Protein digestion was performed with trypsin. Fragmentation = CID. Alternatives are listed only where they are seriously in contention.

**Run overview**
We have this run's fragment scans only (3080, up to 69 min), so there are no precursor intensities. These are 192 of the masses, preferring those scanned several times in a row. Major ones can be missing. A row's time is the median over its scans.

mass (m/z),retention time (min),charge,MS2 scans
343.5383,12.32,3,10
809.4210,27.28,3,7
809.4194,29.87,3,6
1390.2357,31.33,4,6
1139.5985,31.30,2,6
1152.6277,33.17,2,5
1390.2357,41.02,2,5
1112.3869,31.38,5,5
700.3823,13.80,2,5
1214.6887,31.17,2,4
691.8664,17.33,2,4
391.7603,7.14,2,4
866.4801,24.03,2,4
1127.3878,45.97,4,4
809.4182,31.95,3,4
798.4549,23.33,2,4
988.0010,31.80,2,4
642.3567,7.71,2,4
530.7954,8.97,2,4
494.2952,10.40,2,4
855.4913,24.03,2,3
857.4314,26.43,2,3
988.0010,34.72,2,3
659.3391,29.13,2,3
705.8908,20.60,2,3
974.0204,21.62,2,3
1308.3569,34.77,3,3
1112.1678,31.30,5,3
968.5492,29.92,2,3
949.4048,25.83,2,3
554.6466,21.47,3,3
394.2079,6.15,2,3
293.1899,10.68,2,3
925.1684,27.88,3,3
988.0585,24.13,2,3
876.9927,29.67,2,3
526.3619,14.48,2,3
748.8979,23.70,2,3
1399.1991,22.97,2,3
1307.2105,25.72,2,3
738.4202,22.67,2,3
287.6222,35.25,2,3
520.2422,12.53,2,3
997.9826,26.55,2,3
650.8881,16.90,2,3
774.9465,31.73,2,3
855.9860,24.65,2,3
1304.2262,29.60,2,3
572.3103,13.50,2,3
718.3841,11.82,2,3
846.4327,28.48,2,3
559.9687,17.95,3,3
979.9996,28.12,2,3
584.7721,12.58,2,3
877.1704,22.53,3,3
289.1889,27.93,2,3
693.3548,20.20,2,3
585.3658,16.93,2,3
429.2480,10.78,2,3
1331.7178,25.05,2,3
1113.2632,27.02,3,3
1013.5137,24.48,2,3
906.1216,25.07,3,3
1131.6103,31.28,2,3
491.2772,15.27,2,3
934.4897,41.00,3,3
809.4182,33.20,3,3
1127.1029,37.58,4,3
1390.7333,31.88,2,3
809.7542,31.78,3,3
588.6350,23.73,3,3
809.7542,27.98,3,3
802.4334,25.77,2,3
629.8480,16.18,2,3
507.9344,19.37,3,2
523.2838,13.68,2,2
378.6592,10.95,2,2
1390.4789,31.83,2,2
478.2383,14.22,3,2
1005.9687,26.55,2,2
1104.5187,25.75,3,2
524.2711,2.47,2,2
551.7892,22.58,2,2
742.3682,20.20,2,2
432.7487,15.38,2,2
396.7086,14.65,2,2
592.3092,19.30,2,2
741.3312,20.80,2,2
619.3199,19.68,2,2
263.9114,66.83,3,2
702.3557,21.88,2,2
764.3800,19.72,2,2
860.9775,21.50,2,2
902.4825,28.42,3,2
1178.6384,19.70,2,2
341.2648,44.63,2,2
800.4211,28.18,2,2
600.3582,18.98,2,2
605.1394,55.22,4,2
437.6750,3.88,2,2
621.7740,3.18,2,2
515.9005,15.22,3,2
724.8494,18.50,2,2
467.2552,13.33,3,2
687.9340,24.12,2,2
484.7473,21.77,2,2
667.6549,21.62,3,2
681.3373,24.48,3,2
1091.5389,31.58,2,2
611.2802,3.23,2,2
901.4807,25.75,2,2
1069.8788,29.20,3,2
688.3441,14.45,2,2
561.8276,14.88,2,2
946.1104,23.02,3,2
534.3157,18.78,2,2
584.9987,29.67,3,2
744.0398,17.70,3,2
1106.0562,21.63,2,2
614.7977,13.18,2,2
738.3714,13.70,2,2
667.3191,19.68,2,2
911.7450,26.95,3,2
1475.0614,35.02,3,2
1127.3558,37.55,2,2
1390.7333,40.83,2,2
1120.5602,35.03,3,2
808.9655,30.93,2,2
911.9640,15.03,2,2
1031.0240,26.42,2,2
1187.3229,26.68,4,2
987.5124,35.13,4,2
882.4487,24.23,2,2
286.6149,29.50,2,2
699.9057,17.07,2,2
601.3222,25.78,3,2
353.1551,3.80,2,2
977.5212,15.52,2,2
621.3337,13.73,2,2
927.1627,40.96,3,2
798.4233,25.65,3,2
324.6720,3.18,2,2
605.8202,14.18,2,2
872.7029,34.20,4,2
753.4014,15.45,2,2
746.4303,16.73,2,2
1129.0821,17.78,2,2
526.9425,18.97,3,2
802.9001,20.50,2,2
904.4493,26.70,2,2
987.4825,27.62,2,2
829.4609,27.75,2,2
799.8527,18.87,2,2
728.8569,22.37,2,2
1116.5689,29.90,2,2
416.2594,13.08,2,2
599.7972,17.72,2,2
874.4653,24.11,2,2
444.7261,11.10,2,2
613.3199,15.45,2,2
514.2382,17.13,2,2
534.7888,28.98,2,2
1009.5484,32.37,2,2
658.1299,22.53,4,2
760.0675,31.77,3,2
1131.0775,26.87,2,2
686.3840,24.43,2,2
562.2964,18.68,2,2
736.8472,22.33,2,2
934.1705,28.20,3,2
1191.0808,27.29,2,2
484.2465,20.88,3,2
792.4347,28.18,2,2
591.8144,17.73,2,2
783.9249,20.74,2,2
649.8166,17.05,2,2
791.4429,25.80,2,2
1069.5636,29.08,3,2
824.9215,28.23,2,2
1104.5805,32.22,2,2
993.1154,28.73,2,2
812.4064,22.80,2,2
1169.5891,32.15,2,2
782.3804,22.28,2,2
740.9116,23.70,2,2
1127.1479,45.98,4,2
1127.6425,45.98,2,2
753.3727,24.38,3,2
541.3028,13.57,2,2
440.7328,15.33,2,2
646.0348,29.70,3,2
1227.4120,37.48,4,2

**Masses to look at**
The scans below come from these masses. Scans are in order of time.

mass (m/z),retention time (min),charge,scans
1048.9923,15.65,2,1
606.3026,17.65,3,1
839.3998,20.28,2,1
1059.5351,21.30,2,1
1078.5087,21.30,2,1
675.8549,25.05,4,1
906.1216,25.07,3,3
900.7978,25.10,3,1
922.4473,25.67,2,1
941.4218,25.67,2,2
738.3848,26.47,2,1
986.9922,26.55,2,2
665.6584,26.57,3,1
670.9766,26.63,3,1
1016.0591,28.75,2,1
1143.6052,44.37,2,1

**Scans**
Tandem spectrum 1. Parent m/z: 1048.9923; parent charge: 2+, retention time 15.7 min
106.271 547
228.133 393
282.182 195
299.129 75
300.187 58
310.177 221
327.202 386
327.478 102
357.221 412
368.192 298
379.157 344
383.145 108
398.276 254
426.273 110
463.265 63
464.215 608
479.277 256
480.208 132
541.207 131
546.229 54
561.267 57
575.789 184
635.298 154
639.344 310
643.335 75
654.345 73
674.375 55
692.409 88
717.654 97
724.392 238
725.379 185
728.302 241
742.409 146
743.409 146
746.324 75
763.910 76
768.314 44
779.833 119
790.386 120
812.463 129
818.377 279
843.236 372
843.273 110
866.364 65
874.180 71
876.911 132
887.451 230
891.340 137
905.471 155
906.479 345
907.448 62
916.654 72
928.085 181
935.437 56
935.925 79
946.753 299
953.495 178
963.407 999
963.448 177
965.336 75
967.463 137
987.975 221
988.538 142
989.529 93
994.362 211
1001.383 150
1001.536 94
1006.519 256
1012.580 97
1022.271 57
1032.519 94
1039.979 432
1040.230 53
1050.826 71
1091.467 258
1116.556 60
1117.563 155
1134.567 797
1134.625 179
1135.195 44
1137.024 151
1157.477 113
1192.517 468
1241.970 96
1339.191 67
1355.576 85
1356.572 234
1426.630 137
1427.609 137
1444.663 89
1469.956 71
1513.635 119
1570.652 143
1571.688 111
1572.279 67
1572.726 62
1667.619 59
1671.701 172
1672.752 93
Sequence: VQVVTGSAYTQPCQTCQQR
Match confidence: 0.99
Ions assigned: b2 (228.133); b3-NH3 (310.177); b3 (327.202); a4 (398.276); b4 (426.273); internal AYTQ (464.215); y9++ (546.229); y5 (635.298); b7-NH3 (654.345); b8-H2O (724.392); b8-NH3 (725.379); b8 (742.409); y6-NH3 (746.324); y7 (866.364); b9-H2O (887.451); b9 (905.471); y17++ (935.437); y8 (963.407); b10 (1006.519); prec-H2O++ (1039.979); y9 (1091.467); b11-H2O (1116.556); b11-NH3 (1117.563); b11 (1134.567); y10 (1192.517); y11 (1355.576); y12 (1426.630); b14-H2O (1444.663); y13 (1513.635); y14 (1570.652); y15 (1671.701)

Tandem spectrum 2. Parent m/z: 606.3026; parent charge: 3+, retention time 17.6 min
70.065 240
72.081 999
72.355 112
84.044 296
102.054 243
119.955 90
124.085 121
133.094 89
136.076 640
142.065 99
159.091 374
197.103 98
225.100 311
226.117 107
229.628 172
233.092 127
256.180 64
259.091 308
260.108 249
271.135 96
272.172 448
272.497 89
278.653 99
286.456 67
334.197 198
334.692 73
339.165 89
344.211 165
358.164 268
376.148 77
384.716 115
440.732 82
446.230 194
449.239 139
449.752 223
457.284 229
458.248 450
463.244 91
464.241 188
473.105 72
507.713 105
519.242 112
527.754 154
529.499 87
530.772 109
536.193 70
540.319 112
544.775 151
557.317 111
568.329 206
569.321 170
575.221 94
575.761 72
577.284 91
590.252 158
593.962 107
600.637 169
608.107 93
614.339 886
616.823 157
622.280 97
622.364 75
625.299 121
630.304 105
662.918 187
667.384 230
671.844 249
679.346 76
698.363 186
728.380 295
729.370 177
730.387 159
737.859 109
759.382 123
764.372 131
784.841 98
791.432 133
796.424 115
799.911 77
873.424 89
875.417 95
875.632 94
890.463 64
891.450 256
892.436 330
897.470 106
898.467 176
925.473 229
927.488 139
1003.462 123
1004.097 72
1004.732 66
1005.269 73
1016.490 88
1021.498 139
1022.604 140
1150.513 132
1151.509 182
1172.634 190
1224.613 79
Sequence: VRSPQVEEYN(deam)GVWPR
Match confidence: 0.98
Ions assigned: imm P (70.065); imm V (72.081); imm E-H2O (84.044); imm E (102.054); imm Y (136.076); imm W (159.091); internal PQ (226.117); y3++ (229.628); b2 (256.180); internal EE (259.091); y2 (272.172); b6++ (334.197); y3 (458.248); b8++ (463.244); b9++ (544.775); y4 (557.317); b5 (568.329); y9++ (575.761); prec-NH3+++ (600.637); y5 (614.339); b11-NH3++ (622.280); y10++ (625.299); b6 (667.384); y6 (729.370); y12++ (737.859); b13-H2O++ (764.372); b7 (796.424); y7-NH3 (875.417); y7 (892.436); b8 (925.473); y8-H2O (1003.462); y9 (1150.513); y9 isotope (1151.509)

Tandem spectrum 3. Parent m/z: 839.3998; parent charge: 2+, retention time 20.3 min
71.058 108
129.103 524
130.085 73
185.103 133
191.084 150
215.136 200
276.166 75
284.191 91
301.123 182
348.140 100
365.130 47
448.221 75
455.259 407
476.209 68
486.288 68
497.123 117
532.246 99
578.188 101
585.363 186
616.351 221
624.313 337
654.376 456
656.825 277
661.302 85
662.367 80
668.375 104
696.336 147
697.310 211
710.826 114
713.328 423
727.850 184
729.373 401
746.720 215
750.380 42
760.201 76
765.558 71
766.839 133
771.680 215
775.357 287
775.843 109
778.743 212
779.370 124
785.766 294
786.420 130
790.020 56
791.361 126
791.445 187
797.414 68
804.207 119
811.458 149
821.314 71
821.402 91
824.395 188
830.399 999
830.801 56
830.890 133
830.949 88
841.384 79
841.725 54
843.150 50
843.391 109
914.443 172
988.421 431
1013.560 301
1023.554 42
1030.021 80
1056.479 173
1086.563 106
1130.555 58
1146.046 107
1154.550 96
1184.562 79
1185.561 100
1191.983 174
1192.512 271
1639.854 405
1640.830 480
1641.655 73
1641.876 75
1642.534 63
Sequence: MSFKPVYSDVPIEK + a potassium ion in place of a proton (+37.956 Da) (site open)
Match confidence: 0.40
Ions assigned: y1-H2O (129.103); y1-NH3 (130.085); a2 (191.084); b3-H2O (348.140); y4 (486.288); y5 (585.363); y11++ (656.825); prec-H2O++ (830.399); prec-NH3++ (830.890); y8 (988.421); y10 (1184.562); y10 isotope (1185.561); b10 (1192.512)

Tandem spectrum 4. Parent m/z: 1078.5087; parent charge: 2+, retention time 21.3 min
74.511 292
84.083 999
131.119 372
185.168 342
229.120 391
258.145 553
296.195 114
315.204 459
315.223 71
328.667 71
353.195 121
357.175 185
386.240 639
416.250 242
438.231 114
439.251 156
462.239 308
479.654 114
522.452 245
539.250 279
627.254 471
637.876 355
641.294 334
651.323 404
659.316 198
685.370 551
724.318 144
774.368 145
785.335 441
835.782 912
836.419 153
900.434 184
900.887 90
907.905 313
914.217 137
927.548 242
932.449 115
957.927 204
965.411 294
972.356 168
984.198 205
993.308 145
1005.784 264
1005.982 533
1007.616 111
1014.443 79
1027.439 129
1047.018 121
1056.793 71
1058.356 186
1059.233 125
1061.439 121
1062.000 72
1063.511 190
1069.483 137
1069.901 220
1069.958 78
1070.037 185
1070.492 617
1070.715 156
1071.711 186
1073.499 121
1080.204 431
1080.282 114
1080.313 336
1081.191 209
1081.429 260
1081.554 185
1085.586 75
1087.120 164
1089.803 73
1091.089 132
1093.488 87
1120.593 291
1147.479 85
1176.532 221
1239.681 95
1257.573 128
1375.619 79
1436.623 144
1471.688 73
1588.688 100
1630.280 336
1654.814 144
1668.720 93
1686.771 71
Sequence: LQDLVETTYEQLPSDAPAK, carrying a calcium ion in place of two protons (+37.947 Da) at an undetermined site
Match confidence: 0.35
Ions assigned: imm K-NH3 (84.083); y3 (315.204); b3 (357.175); y4 (386.240); y14-H2O++ (785.335); y16++ (900.434); y17++ (957.927); b9 (1063.511); prec-H2O++ (1069.483); y10 (1093.488); b12 (1471.688); y15-H2O (1668.720); y15 (1686.771)

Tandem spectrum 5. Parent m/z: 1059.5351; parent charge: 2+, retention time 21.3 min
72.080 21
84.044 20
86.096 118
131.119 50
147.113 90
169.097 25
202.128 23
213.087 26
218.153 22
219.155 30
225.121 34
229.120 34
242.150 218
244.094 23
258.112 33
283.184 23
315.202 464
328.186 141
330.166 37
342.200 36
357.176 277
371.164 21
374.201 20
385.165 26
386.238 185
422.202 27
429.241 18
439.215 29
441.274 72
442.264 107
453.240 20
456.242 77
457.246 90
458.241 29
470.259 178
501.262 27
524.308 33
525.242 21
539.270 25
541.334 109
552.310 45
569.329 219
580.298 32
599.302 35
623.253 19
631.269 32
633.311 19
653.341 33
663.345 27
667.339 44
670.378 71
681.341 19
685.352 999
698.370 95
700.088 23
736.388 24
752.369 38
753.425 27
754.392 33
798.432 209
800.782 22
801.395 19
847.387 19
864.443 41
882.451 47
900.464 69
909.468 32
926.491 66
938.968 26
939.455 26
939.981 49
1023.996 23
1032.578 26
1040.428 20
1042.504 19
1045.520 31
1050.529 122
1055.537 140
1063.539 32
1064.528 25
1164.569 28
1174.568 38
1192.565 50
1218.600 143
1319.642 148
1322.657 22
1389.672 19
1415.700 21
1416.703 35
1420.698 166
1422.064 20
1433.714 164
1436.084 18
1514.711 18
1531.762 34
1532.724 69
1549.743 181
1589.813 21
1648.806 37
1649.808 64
Sequence: LQDLVETTYEQLPSDAPAK
Match confidence: 0.99
Ions assigned: imm V (72.080); imm E-H2O (84.044); imm L/I (86.096); y1 (147.113); internal AP (169.097); y2 (218.153); b2-NH3 (225.121); internal DL (229.120); b2 (242.150); internal QD (244.094); y3 (315.202); internal DLV (328.186); internal VET (330.166); internal LVE (342.200); b3 (357.176); y4 (386.238); a4 (442.264); b4-NH3 (453.240); internal QDLV (456.242); b4 (470.259); y5 (501.262); a5 (541.334); b5-NH3 (552.310); b5 (569.329); y7-H2O (667.339); a6 (670.378); b6-NH3 (681.341); y7 (685.352); b6 (698.370); y8 (798.432); b8-H2O (882.451); b8 (900.464); y9-NH3 (909.468); y9 (926.491); y17++ (938.968); b9-H2O (1045.520); prec-H2O++ (1050.529); y10 (1055.537); b9 (1063.539); a10 (1164.569); b10-H2O (1174.568); b10 (1192.565); y11 (1218.600); y12 (1319.642); b12-H2O (1415.700); b12-NH3 (1416.703); y13 (1420.698); b12 (1433.714); y14-NH3 (1532.724); y14 (1549.743); y15 (1648.806); y15 isotope (1649.808)

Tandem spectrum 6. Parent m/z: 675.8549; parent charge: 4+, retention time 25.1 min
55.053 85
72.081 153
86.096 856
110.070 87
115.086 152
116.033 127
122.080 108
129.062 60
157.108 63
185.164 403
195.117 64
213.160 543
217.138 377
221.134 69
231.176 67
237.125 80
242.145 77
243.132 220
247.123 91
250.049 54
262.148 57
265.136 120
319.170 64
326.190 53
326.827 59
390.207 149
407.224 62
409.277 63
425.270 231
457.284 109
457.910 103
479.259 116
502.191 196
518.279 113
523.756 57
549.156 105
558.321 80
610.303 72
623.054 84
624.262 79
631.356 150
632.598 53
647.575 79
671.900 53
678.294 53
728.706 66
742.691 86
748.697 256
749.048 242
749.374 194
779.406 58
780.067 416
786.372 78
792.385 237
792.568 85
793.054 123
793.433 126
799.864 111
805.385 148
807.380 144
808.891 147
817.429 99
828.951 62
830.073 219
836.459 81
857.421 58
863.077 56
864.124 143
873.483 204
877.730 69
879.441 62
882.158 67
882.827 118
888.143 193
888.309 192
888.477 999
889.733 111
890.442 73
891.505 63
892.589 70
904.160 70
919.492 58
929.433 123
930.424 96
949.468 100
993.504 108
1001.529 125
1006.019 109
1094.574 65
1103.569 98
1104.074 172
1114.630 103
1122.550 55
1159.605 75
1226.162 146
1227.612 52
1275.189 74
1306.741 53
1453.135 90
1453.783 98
Sequence: IVLMPVHTDADIDKIQLEIQAGSR with a potassium ion in place of a proton (+37.956 Da) (unlocalised)
Match confidence: 0.90
Ions assigned: imm V (72.081); imm L/I (86.096); imm H (110.070); y1-H2O (157.108); a2 (185.164); b2 (213.160); y2 (262.148); y3 (319.170); y4 (390.207); b4 (457.284); y6 (631.356); y23++++ (647.575); y20+++ (748.697); y21+++ (792.385); y14++ (793.433); y15++ (828.951); y22+++ (830.073); y8 (873.483); b8 (891.505); y9 (1001.529); y10 (1114.630); y20++ (1122.550); y13-NH3 (1453.783)

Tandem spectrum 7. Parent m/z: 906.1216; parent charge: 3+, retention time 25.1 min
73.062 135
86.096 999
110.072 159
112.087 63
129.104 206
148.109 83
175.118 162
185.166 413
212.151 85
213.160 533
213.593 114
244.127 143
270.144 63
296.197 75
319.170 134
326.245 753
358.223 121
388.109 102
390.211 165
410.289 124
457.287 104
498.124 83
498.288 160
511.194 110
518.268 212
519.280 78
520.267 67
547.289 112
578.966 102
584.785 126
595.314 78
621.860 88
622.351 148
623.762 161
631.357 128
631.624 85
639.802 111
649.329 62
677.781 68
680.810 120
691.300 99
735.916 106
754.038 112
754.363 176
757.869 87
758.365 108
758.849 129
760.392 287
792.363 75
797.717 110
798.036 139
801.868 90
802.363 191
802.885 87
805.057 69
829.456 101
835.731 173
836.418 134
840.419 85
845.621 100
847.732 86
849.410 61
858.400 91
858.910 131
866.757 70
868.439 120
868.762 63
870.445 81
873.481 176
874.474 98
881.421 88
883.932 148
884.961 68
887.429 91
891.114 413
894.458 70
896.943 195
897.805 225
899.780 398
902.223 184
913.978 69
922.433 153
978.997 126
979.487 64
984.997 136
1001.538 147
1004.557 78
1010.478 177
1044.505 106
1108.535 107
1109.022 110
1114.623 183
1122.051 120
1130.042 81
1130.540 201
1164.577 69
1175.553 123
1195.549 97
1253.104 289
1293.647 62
Relative to scan 6, the neutral mass is about 15.95 Da heavier. The peaks in common include that scan's b2, b4, y3, y4, y6, y8, y9 and y10. Moved by the same mass, divided by the ion's charge: that scan's y20++ to 1130.540, y21+++ to 797.717.
Sequence: IVLMPVH(ox)TDADIDKIQLEIQAGSR with a calcium ion in place of two protons (+37.947 Da) (unlocalised)
Match confidence: 0.50
Next best: IVLMP(ox)VHTDADIDKIQLEIQAGSR, carrying a calcium ion in place of two protons (+37.947 Da) at an undetermined site (0.35)
Too few site-determining ions to place the modification firmly.
Ions assigned for the leading candidate: imm L/I (86.096); imm H (110.072); imm R-NH3 (112.087); y1 (175.118); a2 (185.166); b2 (213.160); y3 (319.170); b3 (326.245); y4 (390.211); b4 (457.287); y5 (518.268); b10++ (547.289); y11++ (621.860); y6 (631.357); y13++ (735.916); y7 (760.392); y21+++ (797.717); b14++ (801.868); b15-H2O++ (849.410); y8 (873.481); b16++ (922.433); b17++ (978.997); y9 (1001.538); y10 (1114.623); y20-NH3++ (1122.051); y20++ (1130.540); y23-NH3++ (1293.647)

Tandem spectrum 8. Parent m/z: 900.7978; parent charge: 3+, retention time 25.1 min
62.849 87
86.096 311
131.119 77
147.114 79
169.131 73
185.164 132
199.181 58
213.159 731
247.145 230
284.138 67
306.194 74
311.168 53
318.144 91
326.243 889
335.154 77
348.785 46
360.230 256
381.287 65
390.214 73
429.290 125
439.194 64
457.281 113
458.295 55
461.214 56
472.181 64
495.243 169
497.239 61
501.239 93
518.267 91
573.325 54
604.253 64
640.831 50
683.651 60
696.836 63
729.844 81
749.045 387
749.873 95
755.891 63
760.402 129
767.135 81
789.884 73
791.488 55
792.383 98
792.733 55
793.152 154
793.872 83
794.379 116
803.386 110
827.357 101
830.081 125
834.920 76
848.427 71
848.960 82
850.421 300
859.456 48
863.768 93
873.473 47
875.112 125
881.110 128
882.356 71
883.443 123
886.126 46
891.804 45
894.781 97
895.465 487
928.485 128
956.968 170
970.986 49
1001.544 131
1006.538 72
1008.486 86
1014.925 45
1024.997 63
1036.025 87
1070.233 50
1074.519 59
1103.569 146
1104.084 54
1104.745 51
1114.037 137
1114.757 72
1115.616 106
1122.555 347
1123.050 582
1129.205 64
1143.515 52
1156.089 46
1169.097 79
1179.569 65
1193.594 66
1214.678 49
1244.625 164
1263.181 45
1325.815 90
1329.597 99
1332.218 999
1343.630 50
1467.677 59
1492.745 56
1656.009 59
Same neutral mass as scan 6, in a different charge state and at about the same time. A modification may sit on another residue here, which would move the fragments between the two sites. Shared peaks include scan 6's b2, b4, y4, y8, y9, y20++, y21+++ and y22+++.
Sequence: IVLMPVHTDADIDKIQLEIQAGSR + a potassium ion in place of a proton (+37.956 Da) (site open)
Match confidence: 0.90
Ions assigned: imm L/I (86.096); a2 (185.164); b2 (213.159); b3 (326.243); y4 (390.214); a4 (429.290); b4 (457.281); y5-NH3 (501.239); y5 (518.267); b13++ (729.844); y7 (760.402); y21+++ (792.383); b14++ (793.872); b14++ isotope (794.379); y22+++ (830.081); b15++ (850.421); y8 (873.473); prec-H2O+++ (894.781); b17++ (970.986); y9 (1001.544); b9 (1006.538); y20-NH3++ (1114.037); y20++ (1122.555); y20++ isotope (1123.050); b20++ (1156.089); y21-NH3++ (1179.569); y22++ (1244.625); b12 (1343.630)

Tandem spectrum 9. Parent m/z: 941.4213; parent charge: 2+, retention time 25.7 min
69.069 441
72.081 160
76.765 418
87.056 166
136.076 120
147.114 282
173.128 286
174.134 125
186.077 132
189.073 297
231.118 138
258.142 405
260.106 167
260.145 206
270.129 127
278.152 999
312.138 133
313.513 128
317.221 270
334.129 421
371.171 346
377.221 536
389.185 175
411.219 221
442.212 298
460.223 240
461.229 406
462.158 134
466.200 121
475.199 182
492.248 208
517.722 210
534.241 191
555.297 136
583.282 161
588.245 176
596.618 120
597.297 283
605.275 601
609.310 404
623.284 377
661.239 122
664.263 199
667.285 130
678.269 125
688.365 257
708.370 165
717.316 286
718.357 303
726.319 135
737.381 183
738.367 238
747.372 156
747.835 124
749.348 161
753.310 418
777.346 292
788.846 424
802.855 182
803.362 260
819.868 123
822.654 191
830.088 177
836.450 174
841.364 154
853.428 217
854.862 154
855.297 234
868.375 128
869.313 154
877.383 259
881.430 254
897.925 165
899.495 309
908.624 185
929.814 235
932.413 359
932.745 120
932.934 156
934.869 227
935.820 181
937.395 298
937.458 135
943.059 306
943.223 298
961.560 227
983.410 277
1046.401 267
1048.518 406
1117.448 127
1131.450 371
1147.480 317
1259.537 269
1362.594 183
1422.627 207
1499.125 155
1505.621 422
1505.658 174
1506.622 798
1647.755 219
Sequence: SIGMAYIYPC(cam)PVDVMK plus a potassium ion in place of a proton (+37.956 Da), site not determined
Match confidence: 0.90
Ions assigned: imm V (72.081); imm Y (136.076); y1 (147.114); a2 (173.128); b3 (258.142); internal GMA (260.106); y2 (278.152); b4-H2O (371.171); y3 (377.221); b4 (389.185); b5-H2O (442.212); b5 (460.223); internal IYPC(cam) (534.241); b6-H2O (605.275); b6 (623.284); b7-H2O (718.357); y6 (726.319); y14++ (841.364); b8-H2O (881.430); prec-H2O++ (932.413); y8 (983.410); y11 (1422.627); b13 (1505.621)

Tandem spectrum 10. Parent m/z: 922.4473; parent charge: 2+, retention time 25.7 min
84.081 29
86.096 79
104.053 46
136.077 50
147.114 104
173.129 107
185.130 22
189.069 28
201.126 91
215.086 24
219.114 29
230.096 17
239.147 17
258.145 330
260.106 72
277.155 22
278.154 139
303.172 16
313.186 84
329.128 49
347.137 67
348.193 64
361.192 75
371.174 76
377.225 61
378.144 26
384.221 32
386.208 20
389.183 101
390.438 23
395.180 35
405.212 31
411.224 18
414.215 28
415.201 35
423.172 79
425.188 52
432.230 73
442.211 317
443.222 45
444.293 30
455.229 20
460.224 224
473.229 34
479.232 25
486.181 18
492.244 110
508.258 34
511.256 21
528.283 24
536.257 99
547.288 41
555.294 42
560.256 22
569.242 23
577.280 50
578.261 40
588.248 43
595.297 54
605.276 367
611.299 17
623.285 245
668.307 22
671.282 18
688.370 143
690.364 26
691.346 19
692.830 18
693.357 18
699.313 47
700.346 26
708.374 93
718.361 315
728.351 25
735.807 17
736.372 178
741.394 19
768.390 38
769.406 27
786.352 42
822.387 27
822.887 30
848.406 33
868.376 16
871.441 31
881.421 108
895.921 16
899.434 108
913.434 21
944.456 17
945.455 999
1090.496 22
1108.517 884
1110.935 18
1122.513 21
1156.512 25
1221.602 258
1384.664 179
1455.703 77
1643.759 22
Compared with scan 9, this peptide measures about 37.95 Da lighter. Recurring here: that scan's b3, b4, b5, b6, y1, y2 and y3. Moved by the same mass, divided by the ion's charge: that scan's y6 to 688.370, y8 to 945.455, y11 to 1384.664, y14++ to 822.387.
Sequence: SIGMAYIYPC(cam)PVDVMK
Match confidence: 0.99
Ions assigned: imm K-NH3 (84.081); imm L/I (86.096); imm M (104.053); imm Y (136.077); y1 (147.114); a2 (173.129); internal GM (189.069); b2 (201.126); b3 (258.145); internal GMA (260.106); internal YI (277.155); y2 (278.154); internal AYI (348.193); a4 (361.192); b4-H2O (371.174); y3 (377.225); b4 (389.183); internal PVDV (411.224); internal GMAY (423.172); a5 (432.230); b5-H2O (442.211); b5 (460.224); y8++ (473.229); internal MAYI (479.232); y4 (492.244); internal AYIY (511.256); internal PC(cam)PVD (569.242); b6-H2O (605.276); y10++ (611.299); b6 (623.285); internal PC(cam)PVDV (668.307); y6 (688.370); y11++ (692.830); a7 (708.374); b7-H2O (718.361); y12++ (728.351); b7 (736.372); y14++ (822.387); y14++ isotope (822.887); y7 (848.406); a8 (871.441); b8-H2O (881.421); b8 (899.434); prec-H2O++ (913.434); y8 (945.455); y9-H2O (1090.496); y9 (1108.517); b10 (1156.512); y10 (1221.602); y11 (1384.664); y12 (1455.703); y14 (1643.759)

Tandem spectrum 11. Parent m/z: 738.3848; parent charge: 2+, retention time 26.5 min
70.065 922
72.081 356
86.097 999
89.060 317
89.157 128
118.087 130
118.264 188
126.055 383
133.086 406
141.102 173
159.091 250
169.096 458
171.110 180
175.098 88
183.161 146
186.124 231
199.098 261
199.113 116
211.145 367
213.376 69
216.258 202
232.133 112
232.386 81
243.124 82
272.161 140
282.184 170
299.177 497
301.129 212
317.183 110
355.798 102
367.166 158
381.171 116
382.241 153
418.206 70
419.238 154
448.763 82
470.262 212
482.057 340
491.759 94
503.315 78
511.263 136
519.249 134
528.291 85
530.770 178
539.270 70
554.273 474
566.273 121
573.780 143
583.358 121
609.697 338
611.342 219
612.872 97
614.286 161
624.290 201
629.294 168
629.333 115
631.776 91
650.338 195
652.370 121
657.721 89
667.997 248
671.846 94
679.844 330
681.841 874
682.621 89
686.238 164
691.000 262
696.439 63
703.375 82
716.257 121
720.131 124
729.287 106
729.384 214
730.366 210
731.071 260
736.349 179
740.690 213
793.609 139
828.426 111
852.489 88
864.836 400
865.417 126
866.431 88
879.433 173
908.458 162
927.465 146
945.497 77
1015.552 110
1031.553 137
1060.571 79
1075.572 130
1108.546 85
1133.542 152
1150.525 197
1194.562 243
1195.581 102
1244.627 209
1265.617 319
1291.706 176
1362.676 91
Sequence: unassigned

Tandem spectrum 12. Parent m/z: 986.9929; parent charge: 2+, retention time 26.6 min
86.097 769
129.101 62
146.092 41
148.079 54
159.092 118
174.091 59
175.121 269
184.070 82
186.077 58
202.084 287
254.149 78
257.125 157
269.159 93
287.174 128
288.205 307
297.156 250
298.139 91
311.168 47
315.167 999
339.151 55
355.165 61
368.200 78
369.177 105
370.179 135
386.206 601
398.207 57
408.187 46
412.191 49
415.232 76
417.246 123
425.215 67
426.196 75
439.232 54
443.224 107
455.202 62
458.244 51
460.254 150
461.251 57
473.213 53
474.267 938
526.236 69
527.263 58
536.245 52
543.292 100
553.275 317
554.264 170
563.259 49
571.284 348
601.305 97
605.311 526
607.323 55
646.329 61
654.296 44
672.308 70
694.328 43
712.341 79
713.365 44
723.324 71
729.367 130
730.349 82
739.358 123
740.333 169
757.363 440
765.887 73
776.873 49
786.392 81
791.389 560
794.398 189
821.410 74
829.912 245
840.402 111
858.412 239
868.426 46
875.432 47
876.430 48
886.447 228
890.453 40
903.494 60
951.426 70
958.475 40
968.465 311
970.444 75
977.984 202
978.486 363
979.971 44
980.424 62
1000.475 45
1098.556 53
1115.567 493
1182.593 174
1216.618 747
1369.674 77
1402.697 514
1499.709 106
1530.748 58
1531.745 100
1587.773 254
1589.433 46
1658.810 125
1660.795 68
Sequence: NSIAGQWTQPVWMGELR
Match confidence: 0.98
Ions assigned: imm L/I (86.097); imm W (159.092); y1 (175.121); b2-H2O (184.070); b2 (202.084); internal AGQ (257.125); a3 (287.174); y2 (288.205); b3-H2O (297.156); b3-NH3 (298.139); b3 (315.167); b4-H2O (368.200); b4-NH3 (369.177); b4 (386.206); a5 (415.232); y3 (417.246); b5-H2O (425.215); b5-NH3 (426.196); b5 (443.224); internal GQWT (473.213); y4 (474.267); a6 (543.292); b6-H2O (553.275); b6-NH3 (554.264); b6 (571.284); y5 (605.311); a7 (729.367); b7-H2O (739.358); b7-NH3 (740.333); b7 (757.363); y12++ (765.887); y6 (791.389); y13++ (794.398); y14-NH3++ (821.410); y14++ (829.912); b8-H2O (840.402); b8 (858.412); y15++ (886.447); y7 (890.453); b9-H2O (968.465); prec-H2O++ (977.984); prec-NH3++ (978.486); y9-NH3 (1098.556); y9 (1115.567); b11 (1182.593); y10 (1216.618); y11 (1402.697); b13 (1499.709); y12 (1530.748); y12 isotope (1531.745); y13 (1587.773); y14 (1658.810)

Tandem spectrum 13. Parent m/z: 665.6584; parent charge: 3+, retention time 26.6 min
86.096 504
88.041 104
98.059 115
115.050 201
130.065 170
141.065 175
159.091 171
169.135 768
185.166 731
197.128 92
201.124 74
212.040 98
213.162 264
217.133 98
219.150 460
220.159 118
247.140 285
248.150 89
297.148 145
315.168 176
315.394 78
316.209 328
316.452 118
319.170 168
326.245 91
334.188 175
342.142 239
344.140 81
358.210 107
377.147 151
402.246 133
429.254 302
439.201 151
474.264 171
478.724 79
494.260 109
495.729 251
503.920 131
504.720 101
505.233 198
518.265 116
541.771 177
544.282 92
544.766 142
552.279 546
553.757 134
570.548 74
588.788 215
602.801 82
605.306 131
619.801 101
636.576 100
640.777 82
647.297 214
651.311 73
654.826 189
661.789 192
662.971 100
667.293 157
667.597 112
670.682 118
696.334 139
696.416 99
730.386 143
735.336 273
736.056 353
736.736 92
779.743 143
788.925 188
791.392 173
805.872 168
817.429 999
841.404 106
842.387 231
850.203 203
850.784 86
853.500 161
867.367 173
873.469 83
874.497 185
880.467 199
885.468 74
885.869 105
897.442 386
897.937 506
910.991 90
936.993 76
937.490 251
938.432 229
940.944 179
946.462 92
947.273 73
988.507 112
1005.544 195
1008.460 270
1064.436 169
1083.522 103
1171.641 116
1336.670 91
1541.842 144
Sequence: no reliable match

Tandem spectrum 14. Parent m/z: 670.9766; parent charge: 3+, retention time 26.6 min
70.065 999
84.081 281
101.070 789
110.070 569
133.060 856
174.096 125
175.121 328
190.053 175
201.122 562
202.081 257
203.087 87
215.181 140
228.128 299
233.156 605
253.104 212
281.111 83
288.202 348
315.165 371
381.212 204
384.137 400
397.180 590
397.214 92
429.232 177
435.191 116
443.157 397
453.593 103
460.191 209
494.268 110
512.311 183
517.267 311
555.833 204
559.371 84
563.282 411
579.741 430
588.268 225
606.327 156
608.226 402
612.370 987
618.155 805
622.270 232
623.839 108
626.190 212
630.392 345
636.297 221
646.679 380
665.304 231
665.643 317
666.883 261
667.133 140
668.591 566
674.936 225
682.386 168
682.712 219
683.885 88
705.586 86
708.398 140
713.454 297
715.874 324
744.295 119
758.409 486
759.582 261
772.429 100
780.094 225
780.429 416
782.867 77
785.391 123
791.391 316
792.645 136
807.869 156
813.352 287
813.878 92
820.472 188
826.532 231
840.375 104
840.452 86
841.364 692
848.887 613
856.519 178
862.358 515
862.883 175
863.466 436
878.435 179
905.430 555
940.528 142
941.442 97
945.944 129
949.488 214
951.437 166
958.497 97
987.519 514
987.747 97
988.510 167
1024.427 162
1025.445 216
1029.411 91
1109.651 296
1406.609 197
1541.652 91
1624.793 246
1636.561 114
Sequence: no peptide assigned

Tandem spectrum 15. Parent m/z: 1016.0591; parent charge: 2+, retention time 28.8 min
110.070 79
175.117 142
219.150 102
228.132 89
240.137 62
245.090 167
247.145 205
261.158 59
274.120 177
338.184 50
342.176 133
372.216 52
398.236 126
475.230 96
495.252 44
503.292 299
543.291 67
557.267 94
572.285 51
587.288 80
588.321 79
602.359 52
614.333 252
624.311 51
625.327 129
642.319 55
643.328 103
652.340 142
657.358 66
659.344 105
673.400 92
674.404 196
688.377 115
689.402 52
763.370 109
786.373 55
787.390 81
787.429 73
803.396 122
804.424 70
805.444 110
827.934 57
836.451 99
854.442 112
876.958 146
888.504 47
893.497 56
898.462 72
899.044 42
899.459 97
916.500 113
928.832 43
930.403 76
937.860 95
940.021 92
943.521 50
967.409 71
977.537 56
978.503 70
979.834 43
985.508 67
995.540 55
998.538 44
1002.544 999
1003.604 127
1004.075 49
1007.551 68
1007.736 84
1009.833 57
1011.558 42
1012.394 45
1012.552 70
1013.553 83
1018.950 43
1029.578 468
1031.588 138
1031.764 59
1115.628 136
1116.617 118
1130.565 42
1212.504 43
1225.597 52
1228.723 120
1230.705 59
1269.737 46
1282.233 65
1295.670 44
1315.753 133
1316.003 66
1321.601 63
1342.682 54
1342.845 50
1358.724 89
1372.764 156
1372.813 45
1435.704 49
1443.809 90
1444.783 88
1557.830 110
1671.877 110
Sequence: FVLNNAGSLIPTMAVSQLR
Match confidence: 0.99
Ions assigned: y1 (175.117); a2 (219.150); b2 (247.145); internal LNN (342.176); y4 (503.292); internal PTMAVS (587.288); b5 (588.321); y5 (602.359); b6-NH3 (642.319); b6 (659.344); y6 (673.400); b8-NH3 (786.373); y7-NH3 (787.429); b8 (803.396); y7 (804.424); y16-NH3++ (827.934); y16++ (836.451); b9-H2O (898.462); b9-NH3 (899.459); b9 (916.500); y9-NH3 (985.508); y9 (1002.544); prec-NH3++ (1007.551); b10-H2O (1011.558); b10-NH3 (1012.552); b10-NH3 isotope (1013.553); b10 (1029.578); y10 (1115.628); y11 (1228.723); y12 (1315.753); b13 (1358.724); y13 (1372.764); y14 (1443.809); y15 (1557.830); y16 (1671.877)

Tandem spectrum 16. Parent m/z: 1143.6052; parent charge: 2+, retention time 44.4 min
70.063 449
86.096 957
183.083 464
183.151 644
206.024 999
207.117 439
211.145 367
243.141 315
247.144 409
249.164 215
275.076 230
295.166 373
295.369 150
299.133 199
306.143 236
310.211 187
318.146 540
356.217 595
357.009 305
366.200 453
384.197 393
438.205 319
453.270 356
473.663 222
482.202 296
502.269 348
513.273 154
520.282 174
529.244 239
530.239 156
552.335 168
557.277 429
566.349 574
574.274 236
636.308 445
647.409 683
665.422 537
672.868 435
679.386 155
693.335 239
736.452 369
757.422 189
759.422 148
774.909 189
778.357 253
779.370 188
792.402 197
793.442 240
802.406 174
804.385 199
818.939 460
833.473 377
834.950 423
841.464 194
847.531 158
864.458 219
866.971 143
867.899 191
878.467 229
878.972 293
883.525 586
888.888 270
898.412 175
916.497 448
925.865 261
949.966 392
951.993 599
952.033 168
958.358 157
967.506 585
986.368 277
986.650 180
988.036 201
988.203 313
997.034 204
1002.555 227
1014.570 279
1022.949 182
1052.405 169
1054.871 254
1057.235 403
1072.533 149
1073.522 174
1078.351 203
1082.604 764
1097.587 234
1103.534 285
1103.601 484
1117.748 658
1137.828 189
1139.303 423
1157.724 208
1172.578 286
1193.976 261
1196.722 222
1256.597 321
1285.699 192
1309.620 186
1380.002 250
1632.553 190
Sequence: ELIPLVAFMTVAATGATSFALY
Match confidence: 0.99
Ions assigned: imm P (70.063); imm L/I (86.096); y2 (295.166); internal SFA (306.143); internal PLV (310.211); b3 (356.217); y3 (366.200); b4 (453.270); y4 (513.273); b5 (566.349); b6-H2O (647.409); b6 (665.422); b7 (736.452); b8 (883.525); b9 (1014.570); y11 (1072.533); b10-H2O (1097.587); b12 (1285.699)

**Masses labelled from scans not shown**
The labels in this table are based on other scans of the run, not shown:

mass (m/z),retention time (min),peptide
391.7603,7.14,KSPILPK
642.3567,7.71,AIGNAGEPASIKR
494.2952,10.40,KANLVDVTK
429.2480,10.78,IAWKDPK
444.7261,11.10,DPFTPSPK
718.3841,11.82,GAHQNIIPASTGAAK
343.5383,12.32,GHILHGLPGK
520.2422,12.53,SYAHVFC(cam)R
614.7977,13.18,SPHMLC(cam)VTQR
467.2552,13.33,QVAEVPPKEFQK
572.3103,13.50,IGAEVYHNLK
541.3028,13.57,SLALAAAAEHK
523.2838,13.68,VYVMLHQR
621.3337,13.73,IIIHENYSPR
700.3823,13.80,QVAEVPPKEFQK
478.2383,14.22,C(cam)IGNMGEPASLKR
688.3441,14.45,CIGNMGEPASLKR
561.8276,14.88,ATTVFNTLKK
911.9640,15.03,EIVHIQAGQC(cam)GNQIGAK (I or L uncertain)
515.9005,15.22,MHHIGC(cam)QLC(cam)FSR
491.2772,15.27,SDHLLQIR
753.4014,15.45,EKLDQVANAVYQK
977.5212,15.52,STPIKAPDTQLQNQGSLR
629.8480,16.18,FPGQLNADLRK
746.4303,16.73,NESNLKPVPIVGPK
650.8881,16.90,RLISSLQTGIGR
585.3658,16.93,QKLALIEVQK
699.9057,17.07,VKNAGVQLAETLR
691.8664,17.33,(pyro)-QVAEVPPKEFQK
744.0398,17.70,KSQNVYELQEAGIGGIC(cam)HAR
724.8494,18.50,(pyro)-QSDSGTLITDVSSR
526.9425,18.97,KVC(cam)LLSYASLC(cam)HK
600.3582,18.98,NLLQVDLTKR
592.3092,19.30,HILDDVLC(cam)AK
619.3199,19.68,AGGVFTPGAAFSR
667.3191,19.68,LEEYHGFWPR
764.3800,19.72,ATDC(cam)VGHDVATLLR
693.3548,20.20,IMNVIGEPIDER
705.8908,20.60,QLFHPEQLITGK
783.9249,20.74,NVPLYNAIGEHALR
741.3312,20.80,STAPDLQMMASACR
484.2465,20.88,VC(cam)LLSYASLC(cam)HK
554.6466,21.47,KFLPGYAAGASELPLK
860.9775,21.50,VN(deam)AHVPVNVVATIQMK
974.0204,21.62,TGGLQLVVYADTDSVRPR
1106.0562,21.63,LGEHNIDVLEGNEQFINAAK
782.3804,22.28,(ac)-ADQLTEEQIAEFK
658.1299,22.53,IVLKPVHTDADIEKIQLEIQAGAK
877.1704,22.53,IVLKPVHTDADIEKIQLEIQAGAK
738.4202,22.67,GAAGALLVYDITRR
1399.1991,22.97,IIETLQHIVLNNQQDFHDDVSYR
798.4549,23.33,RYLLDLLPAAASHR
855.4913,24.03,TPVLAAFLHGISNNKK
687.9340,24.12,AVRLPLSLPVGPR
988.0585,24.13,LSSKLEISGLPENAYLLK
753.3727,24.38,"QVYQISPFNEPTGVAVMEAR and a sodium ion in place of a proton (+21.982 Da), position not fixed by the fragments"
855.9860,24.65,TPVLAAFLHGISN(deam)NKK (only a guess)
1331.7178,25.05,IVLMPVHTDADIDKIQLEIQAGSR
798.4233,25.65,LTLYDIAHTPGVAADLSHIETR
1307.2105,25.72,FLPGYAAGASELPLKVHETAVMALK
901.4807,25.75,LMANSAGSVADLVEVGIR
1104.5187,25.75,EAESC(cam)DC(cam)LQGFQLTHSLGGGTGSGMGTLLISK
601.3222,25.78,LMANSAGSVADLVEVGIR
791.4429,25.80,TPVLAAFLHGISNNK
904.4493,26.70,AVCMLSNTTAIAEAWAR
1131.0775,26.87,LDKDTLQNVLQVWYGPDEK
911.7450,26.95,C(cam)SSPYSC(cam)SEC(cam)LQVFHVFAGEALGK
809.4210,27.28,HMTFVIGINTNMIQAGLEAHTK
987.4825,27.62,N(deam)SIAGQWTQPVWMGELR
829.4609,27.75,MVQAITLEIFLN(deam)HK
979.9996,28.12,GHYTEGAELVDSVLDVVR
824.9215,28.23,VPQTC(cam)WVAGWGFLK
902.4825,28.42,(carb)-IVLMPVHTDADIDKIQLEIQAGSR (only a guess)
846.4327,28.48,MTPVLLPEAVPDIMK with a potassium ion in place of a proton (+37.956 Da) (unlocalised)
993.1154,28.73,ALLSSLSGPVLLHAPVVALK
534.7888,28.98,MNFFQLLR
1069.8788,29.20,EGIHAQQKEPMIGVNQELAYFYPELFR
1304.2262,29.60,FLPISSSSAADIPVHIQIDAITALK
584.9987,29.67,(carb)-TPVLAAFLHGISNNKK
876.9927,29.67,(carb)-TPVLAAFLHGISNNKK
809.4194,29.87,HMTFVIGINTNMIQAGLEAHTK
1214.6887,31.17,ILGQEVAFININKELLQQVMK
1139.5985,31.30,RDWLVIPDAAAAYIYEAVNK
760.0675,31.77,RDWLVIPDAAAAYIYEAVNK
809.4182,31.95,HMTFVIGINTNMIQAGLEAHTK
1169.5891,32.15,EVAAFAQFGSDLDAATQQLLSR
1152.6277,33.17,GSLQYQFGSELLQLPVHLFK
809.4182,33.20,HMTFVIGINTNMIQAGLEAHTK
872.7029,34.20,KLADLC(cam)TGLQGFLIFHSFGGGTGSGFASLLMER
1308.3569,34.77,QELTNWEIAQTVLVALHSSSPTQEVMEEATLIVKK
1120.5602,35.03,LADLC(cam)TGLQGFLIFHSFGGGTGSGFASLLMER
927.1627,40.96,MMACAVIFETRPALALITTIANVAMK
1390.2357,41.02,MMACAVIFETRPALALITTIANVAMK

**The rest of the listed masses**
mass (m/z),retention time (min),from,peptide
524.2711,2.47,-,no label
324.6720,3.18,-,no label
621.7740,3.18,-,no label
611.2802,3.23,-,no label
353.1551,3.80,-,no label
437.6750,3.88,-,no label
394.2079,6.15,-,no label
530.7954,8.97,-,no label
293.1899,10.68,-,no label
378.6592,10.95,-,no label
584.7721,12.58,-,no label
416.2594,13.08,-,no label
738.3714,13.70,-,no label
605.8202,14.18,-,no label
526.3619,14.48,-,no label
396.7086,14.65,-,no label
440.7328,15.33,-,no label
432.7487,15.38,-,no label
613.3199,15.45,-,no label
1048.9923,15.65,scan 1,VQVVTGSAYTQPCQTCQQR
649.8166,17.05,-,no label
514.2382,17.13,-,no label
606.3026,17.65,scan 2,VRSPQVEEYN(deam)GVWPR
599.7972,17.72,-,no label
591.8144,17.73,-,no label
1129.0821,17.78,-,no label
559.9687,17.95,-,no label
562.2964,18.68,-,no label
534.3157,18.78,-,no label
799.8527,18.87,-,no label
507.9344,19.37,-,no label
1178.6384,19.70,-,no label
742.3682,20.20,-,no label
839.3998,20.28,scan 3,MSFKPVYSDVPIEK with a potassium ion in place of a proton (+37.956 Da); the site is not settled (only a guess)
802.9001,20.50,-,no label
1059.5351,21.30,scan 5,LQDLVETTYEQLPSDAPAK
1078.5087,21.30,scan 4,"LQDLVETTYEQLPSDAPAK, carrying a calcium ion in place of two protons (+37.947 Da) at an undetermined site (only a guess)"
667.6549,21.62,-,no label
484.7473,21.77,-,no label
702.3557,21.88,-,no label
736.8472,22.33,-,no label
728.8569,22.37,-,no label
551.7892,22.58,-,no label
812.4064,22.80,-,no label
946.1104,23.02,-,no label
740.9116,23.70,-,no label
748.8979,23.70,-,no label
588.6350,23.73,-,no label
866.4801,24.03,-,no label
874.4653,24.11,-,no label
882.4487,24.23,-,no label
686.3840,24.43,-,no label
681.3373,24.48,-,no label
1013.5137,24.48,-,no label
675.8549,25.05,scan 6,"IVLMPVHTDADIDKIQLEIQAGSR, carrying a potassium ion in place of a proton (+37.956 Da) at an undetermined site"
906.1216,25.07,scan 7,"IVLMPVH(ox)TDADIDKIQLEIQAGSR plus a calcium ion in place of two protons (+37.947 Da), site not determined (site uncertain)"
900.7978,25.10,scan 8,IVLMPVHTDADIDKIQLEIQAGSR with a potassium ion in place of a proton (+37.956 Da); the site is not settled
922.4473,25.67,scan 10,SIGMAYIYPC(cam)PVDVMK
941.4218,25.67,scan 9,"SIGMAYIYPC(cam)PVDVMK, carrying a potassium ion in place of a proton (+37.956 Da) at an undetermined site"
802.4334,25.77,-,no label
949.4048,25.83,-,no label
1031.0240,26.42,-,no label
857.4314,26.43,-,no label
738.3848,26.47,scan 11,no label
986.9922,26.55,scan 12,NSIAGQWTQPVWMGELR
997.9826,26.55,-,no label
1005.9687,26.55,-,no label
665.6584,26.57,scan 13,no label
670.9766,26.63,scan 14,no label
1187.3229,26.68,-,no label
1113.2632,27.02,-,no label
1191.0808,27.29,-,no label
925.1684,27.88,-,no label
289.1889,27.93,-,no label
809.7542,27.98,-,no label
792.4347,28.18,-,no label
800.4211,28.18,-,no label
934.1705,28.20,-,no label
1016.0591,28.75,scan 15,FVLNNAGSLIPTMAVSQLR
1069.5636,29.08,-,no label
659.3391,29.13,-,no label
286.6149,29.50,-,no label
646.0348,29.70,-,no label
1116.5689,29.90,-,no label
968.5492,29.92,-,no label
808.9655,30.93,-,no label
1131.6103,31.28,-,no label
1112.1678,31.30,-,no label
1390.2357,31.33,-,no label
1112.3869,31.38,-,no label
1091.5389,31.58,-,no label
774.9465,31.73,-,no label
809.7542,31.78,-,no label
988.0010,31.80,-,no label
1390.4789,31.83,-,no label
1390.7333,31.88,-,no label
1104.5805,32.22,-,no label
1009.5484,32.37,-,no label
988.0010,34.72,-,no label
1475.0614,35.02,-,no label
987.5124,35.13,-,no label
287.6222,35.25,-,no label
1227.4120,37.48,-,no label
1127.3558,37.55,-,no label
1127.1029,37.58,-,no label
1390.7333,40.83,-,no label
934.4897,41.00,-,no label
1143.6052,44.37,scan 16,ELIPLVAFMTVAATGATSFALY
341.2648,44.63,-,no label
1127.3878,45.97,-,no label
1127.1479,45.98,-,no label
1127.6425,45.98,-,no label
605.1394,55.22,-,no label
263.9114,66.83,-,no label